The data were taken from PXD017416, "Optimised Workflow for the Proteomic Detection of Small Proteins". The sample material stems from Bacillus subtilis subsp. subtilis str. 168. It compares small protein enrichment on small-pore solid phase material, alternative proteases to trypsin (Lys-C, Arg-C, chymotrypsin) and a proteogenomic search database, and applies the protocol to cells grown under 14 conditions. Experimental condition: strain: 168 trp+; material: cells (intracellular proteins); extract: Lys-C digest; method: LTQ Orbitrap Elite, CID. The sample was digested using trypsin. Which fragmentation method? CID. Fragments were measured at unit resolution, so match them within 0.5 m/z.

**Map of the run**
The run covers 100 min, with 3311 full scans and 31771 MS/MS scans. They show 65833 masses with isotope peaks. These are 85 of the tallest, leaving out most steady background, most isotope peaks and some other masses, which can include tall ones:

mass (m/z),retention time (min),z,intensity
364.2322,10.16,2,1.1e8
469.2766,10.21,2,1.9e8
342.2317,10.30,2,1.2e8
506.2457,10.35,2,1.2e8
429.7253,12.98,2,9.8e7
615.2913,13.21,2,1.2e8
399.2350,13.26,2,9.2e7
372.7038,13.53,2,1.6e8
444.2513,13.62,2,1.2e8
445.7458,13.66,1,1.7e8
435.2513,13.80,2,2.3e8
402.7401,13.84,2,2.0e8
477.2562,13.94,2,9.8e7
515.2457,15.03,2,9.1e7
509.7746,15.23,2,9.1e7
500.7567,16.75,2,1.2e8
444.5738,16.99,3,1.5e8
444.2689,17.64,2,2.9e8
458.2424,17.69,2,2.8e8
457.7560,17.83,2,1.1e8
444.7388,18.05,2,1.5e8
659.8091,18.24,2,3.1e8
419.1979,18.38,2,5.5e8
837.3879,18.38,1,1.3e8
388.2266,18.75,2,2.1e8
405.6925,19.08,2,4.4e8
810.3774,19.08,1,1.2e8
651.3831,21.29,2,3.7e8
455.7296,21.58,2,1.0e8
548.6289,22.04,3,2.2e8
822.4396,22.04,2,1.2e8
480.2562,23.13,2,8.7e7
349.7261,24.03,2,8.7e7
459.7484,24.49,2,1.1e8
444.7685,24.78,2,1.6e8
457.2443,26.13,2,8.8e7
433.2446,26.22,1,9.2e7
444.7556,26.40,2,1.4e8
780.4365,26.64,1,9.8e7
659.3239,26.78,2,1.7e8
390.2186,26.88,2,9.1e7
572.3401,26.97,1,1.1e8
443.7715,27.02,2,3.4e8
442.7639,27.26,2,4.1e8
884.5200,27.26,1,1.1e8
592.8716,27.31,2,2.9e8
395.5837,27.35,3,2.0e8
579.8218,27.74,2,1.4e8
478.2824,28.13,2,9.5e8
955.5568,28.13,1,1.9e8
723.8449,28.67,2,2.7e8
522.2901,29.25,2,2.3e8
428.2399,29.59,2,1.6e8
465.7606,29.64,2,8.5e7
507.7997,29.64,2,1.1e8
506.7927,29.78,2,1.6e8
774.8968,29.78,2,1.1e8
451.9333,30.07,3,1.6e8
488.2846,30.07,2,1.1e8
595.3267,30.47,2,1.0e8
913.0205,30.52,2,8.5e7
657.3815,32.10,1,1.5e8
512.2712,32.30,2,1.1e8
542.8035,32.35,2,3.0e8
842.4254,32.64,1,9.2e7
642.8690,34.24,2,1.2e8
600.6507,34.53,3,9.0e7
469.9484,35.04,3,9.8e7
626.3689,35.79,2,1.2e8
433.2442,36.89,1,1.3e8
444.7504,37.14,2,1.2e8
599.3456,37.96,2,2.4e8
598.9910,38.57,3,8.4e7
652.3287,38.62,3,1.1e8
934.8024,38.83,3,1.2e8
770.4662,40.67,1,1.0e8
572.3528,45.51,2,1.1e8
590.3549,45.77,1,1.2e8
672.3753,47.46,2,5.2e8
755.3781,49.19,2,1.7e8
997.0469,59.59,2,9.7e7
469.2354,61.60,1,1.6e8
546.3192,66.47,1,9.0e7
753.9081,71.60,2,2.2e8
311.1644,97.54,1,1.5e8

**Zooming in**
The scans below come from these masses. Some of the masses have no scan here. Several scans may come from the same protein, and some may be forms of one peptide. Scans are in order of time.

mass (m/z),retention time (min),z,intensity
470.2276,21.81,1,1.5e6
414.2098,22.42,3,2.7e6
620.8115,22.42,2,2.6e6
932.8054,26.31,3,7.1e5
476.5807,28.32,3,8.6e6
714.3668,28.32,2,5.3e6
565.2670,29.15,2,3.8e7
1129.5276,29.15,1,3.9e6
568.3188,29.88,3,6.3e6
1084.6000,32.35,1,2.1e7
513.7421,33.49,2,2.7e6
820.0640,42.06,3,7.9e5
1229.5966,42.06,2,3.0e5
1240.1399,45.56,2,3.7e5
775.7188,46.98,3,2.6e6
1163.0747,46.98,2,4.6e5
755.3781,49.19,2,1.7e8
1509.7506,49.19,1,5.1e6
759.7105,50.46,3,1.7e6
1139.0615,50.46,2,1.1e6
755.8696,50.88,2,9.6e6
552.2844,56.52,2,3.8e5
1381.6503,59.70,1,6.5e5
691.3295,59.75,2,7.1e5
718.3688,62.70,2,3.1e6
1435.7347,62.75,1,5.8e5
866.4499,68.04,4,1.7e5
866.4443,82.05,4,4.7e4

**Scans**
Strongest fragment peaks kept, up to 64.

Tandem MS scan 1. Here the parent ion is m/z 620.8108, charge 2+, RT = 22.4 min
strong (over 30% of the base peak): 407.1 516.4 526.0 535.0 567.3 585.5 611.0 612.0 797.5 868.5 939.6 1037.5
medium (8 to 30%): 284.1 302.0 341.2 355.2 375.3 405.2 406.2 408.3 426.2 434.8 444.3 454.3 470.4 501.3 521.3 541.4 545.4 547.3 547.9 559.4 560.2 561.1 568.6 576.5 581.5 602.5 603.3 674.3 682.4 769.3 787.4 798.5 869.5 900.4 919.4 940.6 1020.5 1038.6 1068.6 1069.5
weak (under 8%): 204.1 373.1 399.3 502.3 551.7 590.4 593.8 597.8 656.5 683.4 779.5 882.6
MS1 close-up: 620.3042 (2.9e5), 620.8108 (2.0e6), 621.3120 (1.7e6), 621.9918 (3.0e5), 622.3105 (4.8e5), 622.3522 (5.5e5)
Fragment annotation: {"204.1": "y2", "341.2": "y3", "454.3": "y4", "567.3": "y5", "682.4": "y6", "797.5": "y7", "399.3": "y7²⁺", "868.5": "y8", "434.8": "y8²⁺", "939.6": "y9", "470.4": "y9²⁺", "1068.6": "y10", "535.0": "y10²⁺", "585.5": "y11²⁺", "373.1": "b4", "444.3": "b5", "674.3": "b7", "787.4": "b8", "900.4": "b9", "1037.5": "b10", "547.9": "b11²⁺", "779.5": "y7-H2O", "284.1": "b3-H2O", "355.2": "b4-H2O", "426.2": "b5-H2O", "656.5": "b7-H2O", "769.3": "b8-H2O", "882.6": "b9-H2O", "612.0": "p-H2O²⁺", "683.4": "y6 M+1", "798.5": "y7 M+1", "869.5": "y8 M+1", "940.6": "y9 M+1", "1038.6": "b10 M+1", "1069.5": "y10 M+1"}
ID: ATEAADDILHGK [almost certain, 99%]

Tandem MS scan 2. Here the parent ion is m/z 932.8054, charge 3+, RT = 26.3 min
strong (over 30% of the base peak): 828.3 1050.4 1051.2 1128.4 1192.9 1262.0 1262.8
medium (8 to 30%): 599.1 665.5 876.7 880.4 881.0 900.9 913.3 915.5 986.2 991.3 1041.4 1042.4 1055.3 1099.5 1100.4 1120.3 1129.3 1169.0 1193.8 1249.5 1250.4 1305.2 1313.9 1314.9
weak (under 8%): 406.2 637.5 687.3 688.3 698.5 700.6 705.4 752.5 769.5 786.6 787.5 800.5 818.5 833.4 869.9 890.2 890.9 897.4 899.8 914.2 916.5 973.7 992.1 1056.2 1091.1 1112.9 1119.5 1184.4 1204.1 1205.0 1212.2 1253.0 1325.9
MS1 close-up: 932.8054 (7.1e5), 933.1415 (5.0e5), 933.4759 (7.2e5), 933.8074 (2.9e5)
Fragment annotation: {"688.3": "y6", "665.5": "y12²⁺", "1050.4": "y20²⁺", "1128.4": "y22²⁺", "1192.9": "y23²⁺", "1249.5": "y24²⁺", "1313.9": "y25²⁺", "599.1": "b6", "698.5": "b7", "913.3": "b19²⁺", "1055.3": "b21²⁺", "1169.0": "b23²⁺", "1204.1": "b24²⁺", "1262.0": "b25²⁺", "1325.9": "b26²⁺", "1099.5": "y21²⁺ or y10-NH3"}
ID: VAELEGVPGASATRERGSGFHNIADQK [almost certain, 99%]

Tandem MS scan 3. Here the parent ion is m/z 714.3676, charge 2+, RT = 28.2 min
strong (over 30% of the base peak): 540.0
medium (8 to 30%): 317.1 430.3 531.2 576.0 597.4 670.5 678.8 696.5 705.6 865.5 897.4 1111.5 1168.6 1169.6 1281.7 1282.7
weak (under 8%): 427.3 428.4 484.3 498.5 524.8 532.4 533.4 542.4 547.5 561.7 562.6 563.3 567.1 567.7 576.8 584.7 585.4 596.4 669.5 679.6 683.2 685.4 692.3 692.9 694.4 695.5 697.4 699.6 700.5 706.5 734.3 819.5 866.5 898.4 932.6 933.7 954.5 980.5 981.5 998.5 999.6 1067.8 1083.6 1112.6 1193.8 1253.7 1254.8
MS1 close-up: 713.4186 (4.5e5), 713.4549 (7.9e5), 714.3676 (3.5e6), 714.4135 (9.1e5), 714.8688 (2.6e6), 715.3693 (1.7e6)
Fragment annotation: {"317.1": "y3", "430.3": "y4", "694.4": "y6", "865.5": "y8", "540.0": "y10²⁺", "597.4": "y11²⁺", "563.3": "b5", "734.3": "b7", "897.4": "b8", "998.5": "b9", "1111.5": "b10", "1168.6": "b11", "1281.7": "b12", "1083.6": "a10", "705.6": "p-H2O²⁺", "866.5": "y8 M+1", "898.4": "b8 M+1", "999.6": "b9 M+1", "1112.6": "b10 M+1", "1169.6": "b11 M+1", "1282.7": "b12 M+1"}
ID: SFDGRGNYTLGIK [almost certain, 99%]

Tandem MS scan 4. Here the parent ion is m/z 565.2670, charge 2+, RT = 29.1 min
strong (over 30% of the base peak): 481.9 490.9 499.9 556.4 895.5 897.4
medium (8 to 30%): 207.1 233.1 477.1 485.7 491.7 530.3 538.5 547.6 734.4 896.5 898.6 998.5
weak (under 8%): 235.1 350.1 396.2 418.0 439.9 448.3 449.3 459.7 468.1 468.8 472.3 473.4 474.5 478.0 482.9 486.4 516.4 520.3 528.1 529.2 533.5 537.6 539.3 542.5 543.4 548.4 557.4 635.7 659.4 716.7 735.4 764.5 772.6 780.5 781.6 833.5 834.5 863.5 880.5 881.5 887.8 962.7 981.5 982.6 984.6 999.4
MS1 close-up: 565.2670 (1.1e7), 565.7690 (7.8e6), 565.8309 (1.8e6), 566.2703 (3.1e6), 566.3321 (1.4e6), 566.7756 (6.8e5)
Against scan 3, the neutral mass is about 298.20 Da lighter. Recurring here: that scan's b7, b8 and b9. Moved by the same mass, divided by the ion's charge: that scan's y6 to 396.2 (y3 here), y11²⁺ to 448.3 (y8²⁺ here).
Fragment annotation: {"233.1": "y2", "396.2": "y3", "780.5": "y7", "895.5": "y8", "448.3": "y8²⁺", "235.1": "b2", "350.1": "b3", "734.4": "b7", "897.4": "b8", "998.5": "b9", "499.9": "b9²⁺", "981.5": "b9-NH3", "490.9": "b9-H2O²⁺", "207.1": "a2", "556.4": "p-H2O²⁺", "735.4": "b7 M+1", "781.6": "y7 M+1", "896.5": "y8 M+1", "898.6": "b8 M+1", "982.6": "b9-NH3 M+1", "999.4": "b9 M+1"}
ID: SFDGRGNYTL [almost certain, 98%]

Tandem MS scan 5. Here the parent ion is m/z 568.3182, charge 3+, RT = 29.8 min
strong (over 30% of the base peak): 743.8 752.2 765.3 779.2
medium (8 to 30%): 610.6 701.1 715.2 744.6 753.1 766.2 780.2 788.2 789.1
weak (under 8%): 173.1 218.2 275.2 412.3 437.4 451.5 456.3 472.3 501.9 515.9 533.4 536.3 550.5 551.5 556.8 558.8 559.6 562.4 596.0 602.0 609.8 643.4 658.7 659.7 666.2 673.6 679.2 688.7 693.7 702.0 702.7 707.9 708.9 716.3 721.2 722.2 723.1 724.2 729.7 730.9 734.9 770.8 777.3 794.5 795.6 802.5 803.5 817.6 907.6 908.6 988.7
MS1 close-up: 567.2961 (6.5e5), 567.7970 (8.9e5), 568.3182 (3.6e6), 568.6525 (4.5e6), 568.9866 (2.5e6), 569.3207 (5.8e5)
Fragment annotation: {"218.2": "y2", "275.2": "y3", "802.5": "y8", "536.3": "y10²⁺", "752.2": "y14²⁺", "451.5": "b8²⁺", "515.9": "b9²⁺", "609.8": "b11²⁺", "715.2": "b13²⁺", "743.8": "b14²⁺", "779.2": "b15²⁺", "173.1": "a2"}
ID: SIAGFRLREGMPIGAK [almost certain, 99%]

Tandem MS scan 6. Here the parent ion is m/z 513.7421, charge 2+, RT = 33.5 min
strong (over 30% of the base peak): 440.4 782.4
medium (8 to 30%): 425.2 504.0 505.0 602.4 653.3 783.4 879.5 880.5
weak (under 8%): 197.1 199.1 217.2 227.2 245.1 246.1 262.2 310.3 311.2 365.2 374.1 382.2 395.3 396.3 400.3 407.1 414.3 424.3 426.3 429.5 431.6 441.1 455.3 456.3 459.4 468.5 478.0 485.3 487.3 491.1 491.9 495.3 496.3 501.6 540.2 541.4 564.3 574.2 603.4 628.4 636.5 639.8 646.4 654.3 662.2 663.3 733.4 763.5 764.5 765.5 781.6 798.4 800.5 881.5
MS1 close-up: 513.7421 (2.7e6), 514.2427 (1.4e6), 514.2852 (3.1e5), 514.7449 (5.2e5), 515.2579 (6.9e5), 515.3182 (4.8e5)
Fragment annotation: {"262.2": "y2", "425.2": "y3", "540.2": "y4", "653.3": "y5", "782.4": "y6", "879.5": "y7", "440.4": "y7²⁺", "374.1": "b3", "602.4": "b5", "227.2": "b2-H2O", "217.2": "a2", "426.3": "y3 M+1", "541.4": "y4 M+1", "603.4": "b5 M+1", "654.3": "y5 M+1", "783.4": "y6 M+1"}
ID: FPEIDYDK [almost certain, 99%]

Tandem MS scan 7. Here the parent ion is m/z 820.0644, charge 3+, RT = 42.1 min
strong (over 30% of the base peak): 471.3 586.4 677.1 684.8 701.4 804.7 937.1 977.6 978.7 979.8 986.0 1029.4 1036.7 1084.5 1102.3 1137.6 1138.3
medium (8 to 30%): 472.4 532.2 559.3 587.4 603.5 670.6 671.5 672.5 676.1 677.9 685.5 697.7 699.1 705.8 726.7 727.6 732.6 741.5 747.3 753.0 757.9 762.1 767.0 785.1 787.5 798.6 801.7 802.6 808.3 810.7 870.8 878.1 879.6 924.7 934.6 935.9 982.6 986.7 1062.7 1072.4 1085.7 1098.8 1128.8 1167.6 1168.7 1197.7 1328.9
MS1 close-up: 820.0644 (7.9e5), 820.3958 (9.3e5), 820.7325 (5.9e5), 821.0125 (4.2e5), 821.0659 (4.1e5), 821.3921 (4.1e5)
Fragment annotation: {"586.4": "y6", "701.4": "y7", "977.6": "y9", "705.8": "y12²⁺", "878.1": "y15²⁺", "935.9": "y16²⁺", "1036.7": "y18²⁺", "1102.3": "y19²⁺", "1137.6": "y20²⁺", "603.5": "b11²⁺", "684.8": "b12²⁺", "879.6": "b15²⁺", "937.1": "b16²⁺", "587.4": "y6 M+1", "978.7": "y9 M+1"}
ID: ALAMTTDC(cam)NARYLYLDPEVGGK [almost certain, 99%]

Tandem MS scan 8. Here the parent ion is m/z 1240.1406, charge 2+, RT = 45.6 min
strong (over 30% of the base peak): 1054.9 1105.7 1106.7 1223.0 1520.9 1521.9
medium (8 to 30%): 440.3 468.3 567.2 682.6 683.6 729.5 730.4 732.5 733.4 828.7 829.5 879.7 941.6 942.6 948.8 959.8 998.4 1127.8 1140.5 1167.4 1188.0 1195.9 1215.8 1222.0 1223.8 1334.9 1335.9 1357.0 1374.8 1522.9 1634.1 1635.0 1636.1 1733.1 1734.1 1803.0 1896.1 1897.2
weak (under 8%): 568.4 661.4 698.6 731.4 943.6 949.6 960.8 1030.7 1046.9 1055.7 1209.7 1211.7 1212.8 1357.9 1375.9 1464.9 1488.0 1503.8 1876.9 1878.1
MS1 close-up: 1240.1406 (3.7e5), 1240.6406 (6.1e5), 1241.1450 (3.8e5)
Fragment annotation: {"661.4": "y6", "732.5": "y7", "879.7": "y8", "1105.7": "y10", "1334.9": "y12", "1520.9": "y14", "1634.1": "y15", "1733.1": "y16", "1896.1": "y17", "948.8": "y17²⁺", "998.4": "y18²⁺", "1054.9": "y19²⁺", "959.8": "b9", "1374.8": "b13", "1046.9": "b20²⁺", "1215.8": "y11-H2O", "1503.8": "y14-NH3", "468.3": "b5-NH3", "729.5": "b7-H2O", "730.4": "b7-NH3", "829.5": "b8-NH3", "941.6": "b9-H2O", "942.6": "b9-NH3", "1127.8": "b11-H2O", "1167.4": "b22²⁺ or y22-H2O²⁺", "731.4": "b7-NH3 M+1", "943.6": "b9-NH3 M+1", "960.8": "b9 M+1", "1106.7": "y10 M+1", "1335.9": "y12 M+1", "1375.9": "b13 M+1", "1521.9": "y14 M+1", "1635.0": "y15 M+1", "1734.1": "y16 M+1", "1897.2": "y17 M+1"}
ID: QAGDLVYVIGETKPEFAGSELQK [almost certain, 99%]

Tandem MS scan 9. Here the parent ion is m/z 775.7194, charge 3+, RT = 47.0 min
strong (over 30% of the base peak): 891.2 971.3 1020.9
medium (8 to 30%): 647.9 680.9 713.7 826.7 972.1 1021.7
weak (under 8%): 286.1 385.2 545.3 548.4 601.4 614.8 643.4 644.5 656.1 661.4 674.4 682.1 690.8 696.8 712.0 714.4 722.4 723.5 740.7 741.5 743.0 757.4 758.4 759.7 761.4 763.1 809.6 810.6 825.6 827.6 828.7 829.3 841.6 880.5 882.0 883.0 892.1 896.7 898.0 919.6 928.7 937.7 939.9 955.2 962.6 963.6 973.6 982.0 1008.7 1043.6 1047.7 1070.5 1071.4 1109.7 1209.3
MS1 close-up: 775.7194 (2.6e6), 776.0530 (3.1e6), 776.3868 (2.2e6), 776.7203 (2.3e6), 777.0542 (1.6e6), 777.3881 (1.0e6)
Fragment annotation: {"643.4": "y5", "714.4": "y6", "1043.6": "y9", "826.7": "y15²⁺", "891.2": "y16²⁺", "971.3": "y17²⁺", "647.9": "y17³⁺", "1020.9": "y18²⁺", "680.9": "y18³⁺", "713.7": "y19³⁺", "286.1": "b3", "385.2": "b4", "545.3": "b5", "674.4": "b6", "644.5": "y5 M+1"}
ID: GEVVC(cam)ELPVDALAEEAPVYHK [highly likely, 90%]

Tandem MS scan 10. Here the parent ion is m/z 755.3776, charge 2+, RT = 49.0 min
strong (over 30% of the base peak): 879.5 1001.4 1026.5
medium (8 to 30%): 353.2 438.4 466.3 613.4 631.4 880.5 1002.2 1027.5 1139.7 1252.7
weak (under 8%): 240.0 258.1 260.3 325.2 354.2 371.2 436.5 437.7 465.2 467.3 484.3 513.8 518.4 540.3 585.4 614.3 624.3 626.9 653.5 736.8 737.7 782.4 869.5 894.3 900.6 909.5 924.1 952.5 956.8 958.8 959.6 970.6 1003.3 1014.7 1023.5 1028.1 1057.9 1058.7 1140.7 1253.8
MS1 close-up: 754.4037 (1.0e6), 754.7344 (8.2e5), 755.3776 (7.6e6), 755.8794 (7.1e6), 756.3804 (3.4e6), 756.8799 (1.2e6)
Compared with scan 6, the neutral mass is about 483.27 Da heavier. The peaks in common include scan 6's y4, y5 and y7.
Fragment annotation: {"540.3": "y4", "653.5": "y5", "879.5": "y7", "1026.5": "y8", "513.8": "y8²⁺", "1139.7": "y9", "1252.7": "y10", "626.9": "y10²⁺", "258.1": "b2", "371.2": "b3", "484.3": "b4", "631.4": "b5", "240.0": "b2-H2O", "353.2": "b3-H2O", "466.3": "b4-H2O", "613.4": "b5-H2O", "880.5": "y7 M+1", "1027.5": "y8 M+1", "1140.7": "y9 M+1", "1253.8": "y10 M+1"}
ID: EQLIFPEIDYDK [almost certain, 99%]

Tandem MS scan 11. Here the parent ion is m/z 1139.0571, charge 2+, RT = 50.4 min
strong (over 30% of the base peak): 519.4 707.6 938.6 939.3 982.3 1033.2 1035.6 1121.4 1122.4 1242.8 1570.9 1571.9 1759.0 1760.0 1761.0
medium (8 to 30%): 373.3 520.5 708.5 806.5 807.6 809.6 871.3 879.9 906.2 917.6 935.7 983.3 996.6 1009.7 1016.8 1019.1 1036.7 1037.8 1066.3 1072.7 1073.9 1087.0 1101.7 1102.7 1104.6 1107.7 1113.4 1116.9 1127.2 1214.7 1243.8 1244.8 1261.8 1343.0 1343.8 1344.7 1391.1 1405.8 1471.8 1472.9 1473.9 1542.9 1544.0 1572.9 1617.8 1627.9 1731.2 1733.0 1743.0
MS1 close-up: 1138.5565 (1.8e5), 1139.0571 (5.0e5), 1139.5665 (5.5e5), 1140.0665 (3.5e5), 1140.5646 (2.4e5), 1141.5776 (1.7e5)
Fragment annotation: {"519.4": "y4", "707.6": "y6", "806.5": "y7", "1035.6": "y9", "1261.8": "y11", "1617.8": "y14", "809.6": "y14²⁺", "938.6": "y16²⁺", "1242.8": "b11", "1343.8": "b12", "1471.8": "b13", "1570.9": "b14", "1627.9": "b15", "1759.0": "b16", "1066.3": "b19²⁺", "917.6": "y8-NH3", "1101.7": "a10", "1214.7": "a11", "1542.9": "a14", "520.5": "y4 M+1", "708.5": "y6 M+1", "807.6": "y7 M+1", "1036.7": "y9 M+1", "1344.7": "b12 M+1", "1472.9": "b13 M+1", "1571.9": "b14 M+1", "1760.0": "b16 M+1"}
ID: ANTDEEARELLTQVGMPFQK [almost certain, 99%]

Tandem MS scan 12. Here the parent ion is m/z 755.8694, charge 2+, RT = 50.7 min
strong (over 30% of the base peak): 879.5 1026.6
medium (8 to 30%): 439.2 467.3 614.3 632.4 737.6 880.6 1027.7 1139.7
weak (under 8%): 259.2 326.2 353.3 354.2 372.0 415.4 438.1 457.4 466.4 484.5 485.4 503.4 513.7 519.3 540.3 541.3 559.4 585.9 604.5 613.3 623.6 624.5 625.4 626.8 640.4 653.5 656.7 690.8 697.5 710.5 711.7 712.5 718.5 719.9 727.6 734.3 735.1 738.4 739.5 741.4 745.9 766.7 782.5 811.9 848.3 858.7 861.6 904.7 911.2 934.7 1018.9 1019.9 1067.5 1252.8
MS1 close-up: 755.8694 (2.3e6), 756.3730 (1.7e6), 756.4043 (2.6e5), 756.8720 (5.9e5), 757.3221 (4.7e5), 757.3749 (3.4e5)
Relative to scan 10, the neutral mass is about 0.98 Da heavier. The peaks in common include that scan's y4, y5, y7, y8, y9 and y10.
Fragment annotation: {"540.3": "y4", "653.5": "y5", "879.5": "y7", "1026.6": "y8", "1139.7": "y9", "1252.8": "y10", "259.2": "b2", "485.4": "b4", "632.4": "b5", "354.2": "b3-H2O", "467.3": "b4-H2O", "614.3": "b5-H2O", "457.4": "a4", "880.6": "y7 M+1", "1027.7": "y8 M+1"}
ID: EQ(deam)LIFPEIDYDK [highly likely, 90%]

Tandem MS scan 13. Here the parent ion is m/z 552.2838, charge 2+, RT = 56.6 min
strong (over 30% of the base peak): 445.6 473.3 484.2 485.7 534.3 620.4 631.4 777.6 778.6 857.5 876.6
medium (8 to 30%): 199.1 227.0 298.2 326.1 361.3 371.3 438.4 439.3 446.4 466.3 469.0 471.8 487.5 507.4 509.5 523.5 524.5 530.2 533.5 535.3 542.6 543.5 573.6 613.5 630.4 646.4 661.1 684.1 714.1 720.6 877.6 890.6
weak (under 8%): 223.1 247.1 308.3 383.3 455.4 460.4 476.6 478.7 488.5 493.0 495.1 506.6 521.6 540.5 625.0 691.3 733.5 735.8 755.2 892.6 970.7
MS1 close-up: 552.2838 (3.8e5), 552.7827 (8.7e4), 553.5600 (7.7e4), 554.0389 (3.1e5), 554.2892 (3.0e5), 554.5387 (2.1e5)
Against scan 10, the neutral mass is about 406.19 Da lighter. Recurring here: scan 10's b3, b4 and b5. Shifted by that mass: that scan's y5 to 247.1 (y2 here), y7 to 473.3 (y4 here), y8 to 620.4 (y5 here), y9 to 733.5 (y6 here).
Fragment annotation: {"247.1": "y2", "473.3": "y4", "620.4": "y5", "733.5": "y6", "371.3": "b3", "484.2": "b4", "631.4": "b5", "857.5": "b7", "970.7": "b8", "455.4": "y4-H2O", "466.3": "b4-H2O"}
ID: EQLIFPEID [almost certain, 99%]

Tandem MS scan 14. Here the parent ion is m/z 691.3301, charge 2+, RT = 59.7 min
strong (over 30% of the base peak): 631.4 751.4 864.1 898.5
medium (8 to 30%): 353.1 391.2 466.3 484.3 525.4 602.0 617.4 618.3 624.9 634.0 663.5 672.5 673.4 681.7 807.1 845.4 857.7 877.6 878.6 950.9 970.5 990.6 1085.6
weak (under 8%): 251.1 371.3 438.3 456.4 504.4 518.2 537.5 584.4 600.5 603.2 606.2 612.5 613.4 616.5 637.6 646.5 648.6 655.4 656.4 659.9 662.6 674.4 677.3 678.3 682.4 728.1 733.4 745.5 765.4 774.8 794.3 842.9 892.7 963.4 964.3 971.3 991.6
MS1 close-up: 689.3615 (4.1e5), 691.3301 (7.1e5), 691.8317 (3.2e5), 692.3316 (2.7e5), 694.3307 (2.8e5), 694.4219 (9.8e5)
Against scan 10, the neutral mass is about 128.10 Da lighter. The peaks in common include scan 10's b3, b4 and b5. Shifted by that mass: that scan's y5 to 525.4 (y4 here), y7 to 751.4 (y6 here), y8 to 898.5 (y7 here).
Fragment annotation: {"525.4": "y4", "751.4": "y6", "898.5": "y7", "371.3": "b3", "484.3": "b4", "631.4": "b5", "970.5": "b8", "1085.6": "b9", "733.4": "y6-H2O", "353.1": "b3-H2O", "466.3": "b4-H2O", "613.4": "b5-H2O", "682.4": "p-H2O²⁺"}
ID: EQLIFPEIDYD [almost certain, 99%]

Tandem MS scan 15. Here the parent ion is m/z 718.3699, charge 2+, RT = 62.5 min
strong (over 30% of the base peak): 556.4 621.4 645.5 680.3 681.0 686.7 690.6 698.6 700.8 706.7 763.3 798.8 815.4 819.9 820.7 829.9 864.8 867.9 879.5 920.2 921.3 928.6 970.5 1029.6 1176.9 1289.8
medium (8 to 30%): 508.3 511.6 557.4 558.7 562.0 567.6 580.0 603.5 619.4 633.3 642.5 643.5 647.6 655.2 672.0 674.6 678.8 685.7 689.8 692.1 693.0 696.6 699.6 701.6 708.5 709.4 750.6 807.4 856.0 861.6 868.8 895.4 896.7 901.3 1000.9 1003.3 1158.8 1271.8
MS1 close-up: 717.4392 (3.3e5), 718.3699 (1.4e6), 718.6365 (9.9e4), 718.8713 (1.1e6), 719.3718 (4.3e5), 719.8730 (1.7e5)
Fragment annotation: {"508.3": "y5", "621.4": "y6", "750.6": "y7", "879.5": "y8", "815.4": "b8", "928.6": "b9", "1029.6": "b10", "1289.8": "b12", "603.5": "y6-H2O", "861.6": "y8-H2O", "1158.8": "b11-H2O", "1271.8": "b12-H2O", "709.4": "p-H2O²⁺"}
ID: AIDSAVEELTFIAG [almost certain, 99%]

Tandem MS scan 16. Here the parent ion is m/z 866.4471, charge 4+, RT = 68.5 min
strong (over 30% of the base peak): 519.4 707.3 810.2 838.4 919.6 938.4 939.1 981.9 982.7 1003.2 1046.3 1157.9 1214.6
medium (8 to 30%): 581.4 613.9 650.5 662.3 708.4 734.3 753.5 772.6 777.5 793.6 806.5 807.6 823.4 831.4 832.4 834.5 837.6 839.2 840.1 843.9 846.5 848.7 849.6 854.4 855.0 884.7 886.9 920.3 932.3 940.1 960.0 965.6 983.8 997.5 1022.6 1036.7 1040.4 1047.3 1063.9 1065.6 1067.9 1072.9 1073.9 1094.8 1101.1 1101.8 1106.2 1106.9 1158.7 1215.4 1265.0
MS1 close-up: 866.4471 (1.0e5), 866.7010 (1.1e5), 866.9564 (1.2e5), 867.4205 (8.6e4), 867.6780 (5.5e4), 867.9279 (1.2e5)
Fragment annotation: {"519.4": "y4", "650.5": "y5", "707.3": "y6", "806.5": "y7", "939.1": "y16²⁺", "884.7": "b8", "1101.8": "b20²⁺", "1157.9": "b21²⁺", "1214.6": "b22²⁺", "919.6": "b25³⁺", "753.5": "b7-H2O", "965.6": "b9-H2O", "810.2": "y14²⁺ or b22³⁺", "708.4": "y6 M+1", "807.6": "y7 M+1"}
ID: VRGMDIVIVTTANTDEEAR(cit)ELLTQVGMPFQK [less likely, 30%]; or VRGMDIVIVTTANTDEEARELLTQ(deam)VGMPFQK [less likely, 25%]; or VRGMDIVIVTTAN(deam)TDEEARELLTQVGMPFQK [less likely, 20%]; or VRGMDIVIVTTANTDEEARELLTQVGMPFQK via the M+1 peak [less likely, 10%]

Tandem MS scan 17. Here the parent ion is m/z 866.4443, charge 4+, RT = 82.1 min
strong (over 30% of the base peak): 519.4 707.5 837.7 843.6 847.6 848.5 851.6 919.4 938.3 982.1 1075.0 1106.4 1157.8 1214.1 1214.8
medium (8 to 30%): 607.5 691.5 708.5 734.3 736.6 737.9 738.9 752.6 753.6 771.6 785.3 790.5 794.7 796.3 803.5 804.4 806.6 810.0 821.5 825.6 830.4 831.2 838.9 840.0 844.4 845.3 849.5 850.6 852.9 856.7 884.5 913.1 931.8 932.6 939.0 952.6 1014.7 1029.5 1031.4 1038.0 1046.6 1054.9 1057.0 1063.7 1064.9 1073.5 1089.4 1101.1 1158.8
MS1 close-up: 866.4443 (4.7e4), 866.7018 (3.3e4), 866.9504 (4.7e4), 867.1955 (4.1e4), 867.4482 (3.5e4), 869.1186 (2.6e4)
Fragment annotation: {"519.4": "y4", "707.5": "y6", "806.6": "y7", "771.6": "b7", "884.5": "b8", "1157.8": "b21²⁺", "1214.1": "b22²⁺", "843.6": "b23³⁺", "1106.4": "b30³⁺", "736.6": "b14²⁺ or y19³⁺", "708.5": "y6 M+1"}
ID: VRGMDIVIVTTANTDEEARELLTQ(deam)VGMPFQK [less likely, 20%]; or VRGMDIVIVTTANTDEEAR(cit)ELLTQVGMPFQK [less likely, 5%]
The site of the modification is ambiguous.

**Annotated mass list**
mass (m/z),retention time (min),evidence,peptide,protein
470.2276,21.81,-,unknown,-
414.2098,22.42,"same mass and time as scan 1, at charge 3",ATEAADDILHGK,rbsB
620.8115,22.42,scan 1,ATEAADDILHGK,rbsB
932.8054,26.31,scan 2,VAELEGVPGASATRERGSGFHNIADQK,rbsB
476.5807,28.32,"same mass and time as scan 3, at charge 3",SFDGRGNYTLGIK,rplE
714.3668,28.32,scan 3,SFDGRGNYTLGIK,rplE
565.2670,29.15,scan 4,SFDGRGNYTL,rplE
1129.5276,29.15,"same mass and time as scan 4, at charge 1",SFDGRGNYTL,rplE
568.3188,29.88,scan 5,SIAGFRLREGMPIGAK,rplE
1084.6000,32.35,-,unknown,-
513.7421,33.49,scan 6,FPEIDYDK,rplE
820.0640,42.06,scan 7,ALAMTTDC(cam)NARYLYLDPEVGGK,purL
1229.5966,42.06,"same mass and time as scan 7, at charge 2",ALAMTTDC(cam)NARYLYLDPEVGGK,purL
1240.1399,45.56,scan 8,QAGDLVYVIGETKPEFAGSELQK,purL
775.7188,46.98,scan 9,GEVVC(cam)ELPVDALAEEAPVYHK,purL
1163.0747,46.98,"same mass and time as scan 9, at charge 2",GEVVC(cam)ELPVDALAEEAPVYHK,purL
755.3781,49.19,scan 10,EQLIFPEIDYDK,rplE
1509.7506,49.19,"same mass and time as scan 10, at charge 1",EQLIFPEIDYDK,rplE
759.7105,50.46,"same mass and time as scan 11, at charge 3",ANTDEEARELLTQVGMPFQK,rplE
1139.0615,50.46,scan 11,ANTDEEARELLTQVGMPFQK,rplE
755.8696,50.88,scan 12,EQ(deam)LIFPEIDYDK,rplE
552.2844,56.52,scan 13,EQLIFPEID,rplE
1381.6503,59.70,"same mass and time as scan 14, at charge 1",EQLIFPEIDYD,rplE
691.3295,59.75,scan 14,EQLIFPEIDYD,rplE
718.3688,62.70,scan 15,AIDSAVEELTFIAG,rplE
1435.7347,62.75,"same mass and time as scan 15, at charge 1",AIDSAVEELTFIAG,rplE
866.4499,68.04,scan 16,VRGMDIVIVTTANTDEEAR(cit)ELLTQVGMPFQK (modification uncertain),rplE
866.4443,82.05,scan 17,VRGMDIVIVTTANTDEEARELLTQ(deam)VGMPFQK (only a guess),"rplE, if the peptide is right"

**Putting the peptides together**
- Scans 1 and 2: 2 peptides of Ribose import binding protein RbsB (rbsB, P36949). These scans cover residues 162-188 and 278-289 of its 305 residues.
- Scans 3, 4, 5, 6, 10, 11, 12, 13, 14, 15 and 16: 10 peptides of Large ribosomal subunit protein uL5 (rplE, P12877). These scans cover residues 49-62, 73-88, 121-145 and 149-179 of its 179 residues. Scan 17 may belong here too.
- Scans 7, 8 and 9: 3 peptides of Phosphoribosylformylglycinamidine synthase subunit PurL (purL, P12042). These scans cover residues 363-383, 457-478 and 575-597 of its 742 residues.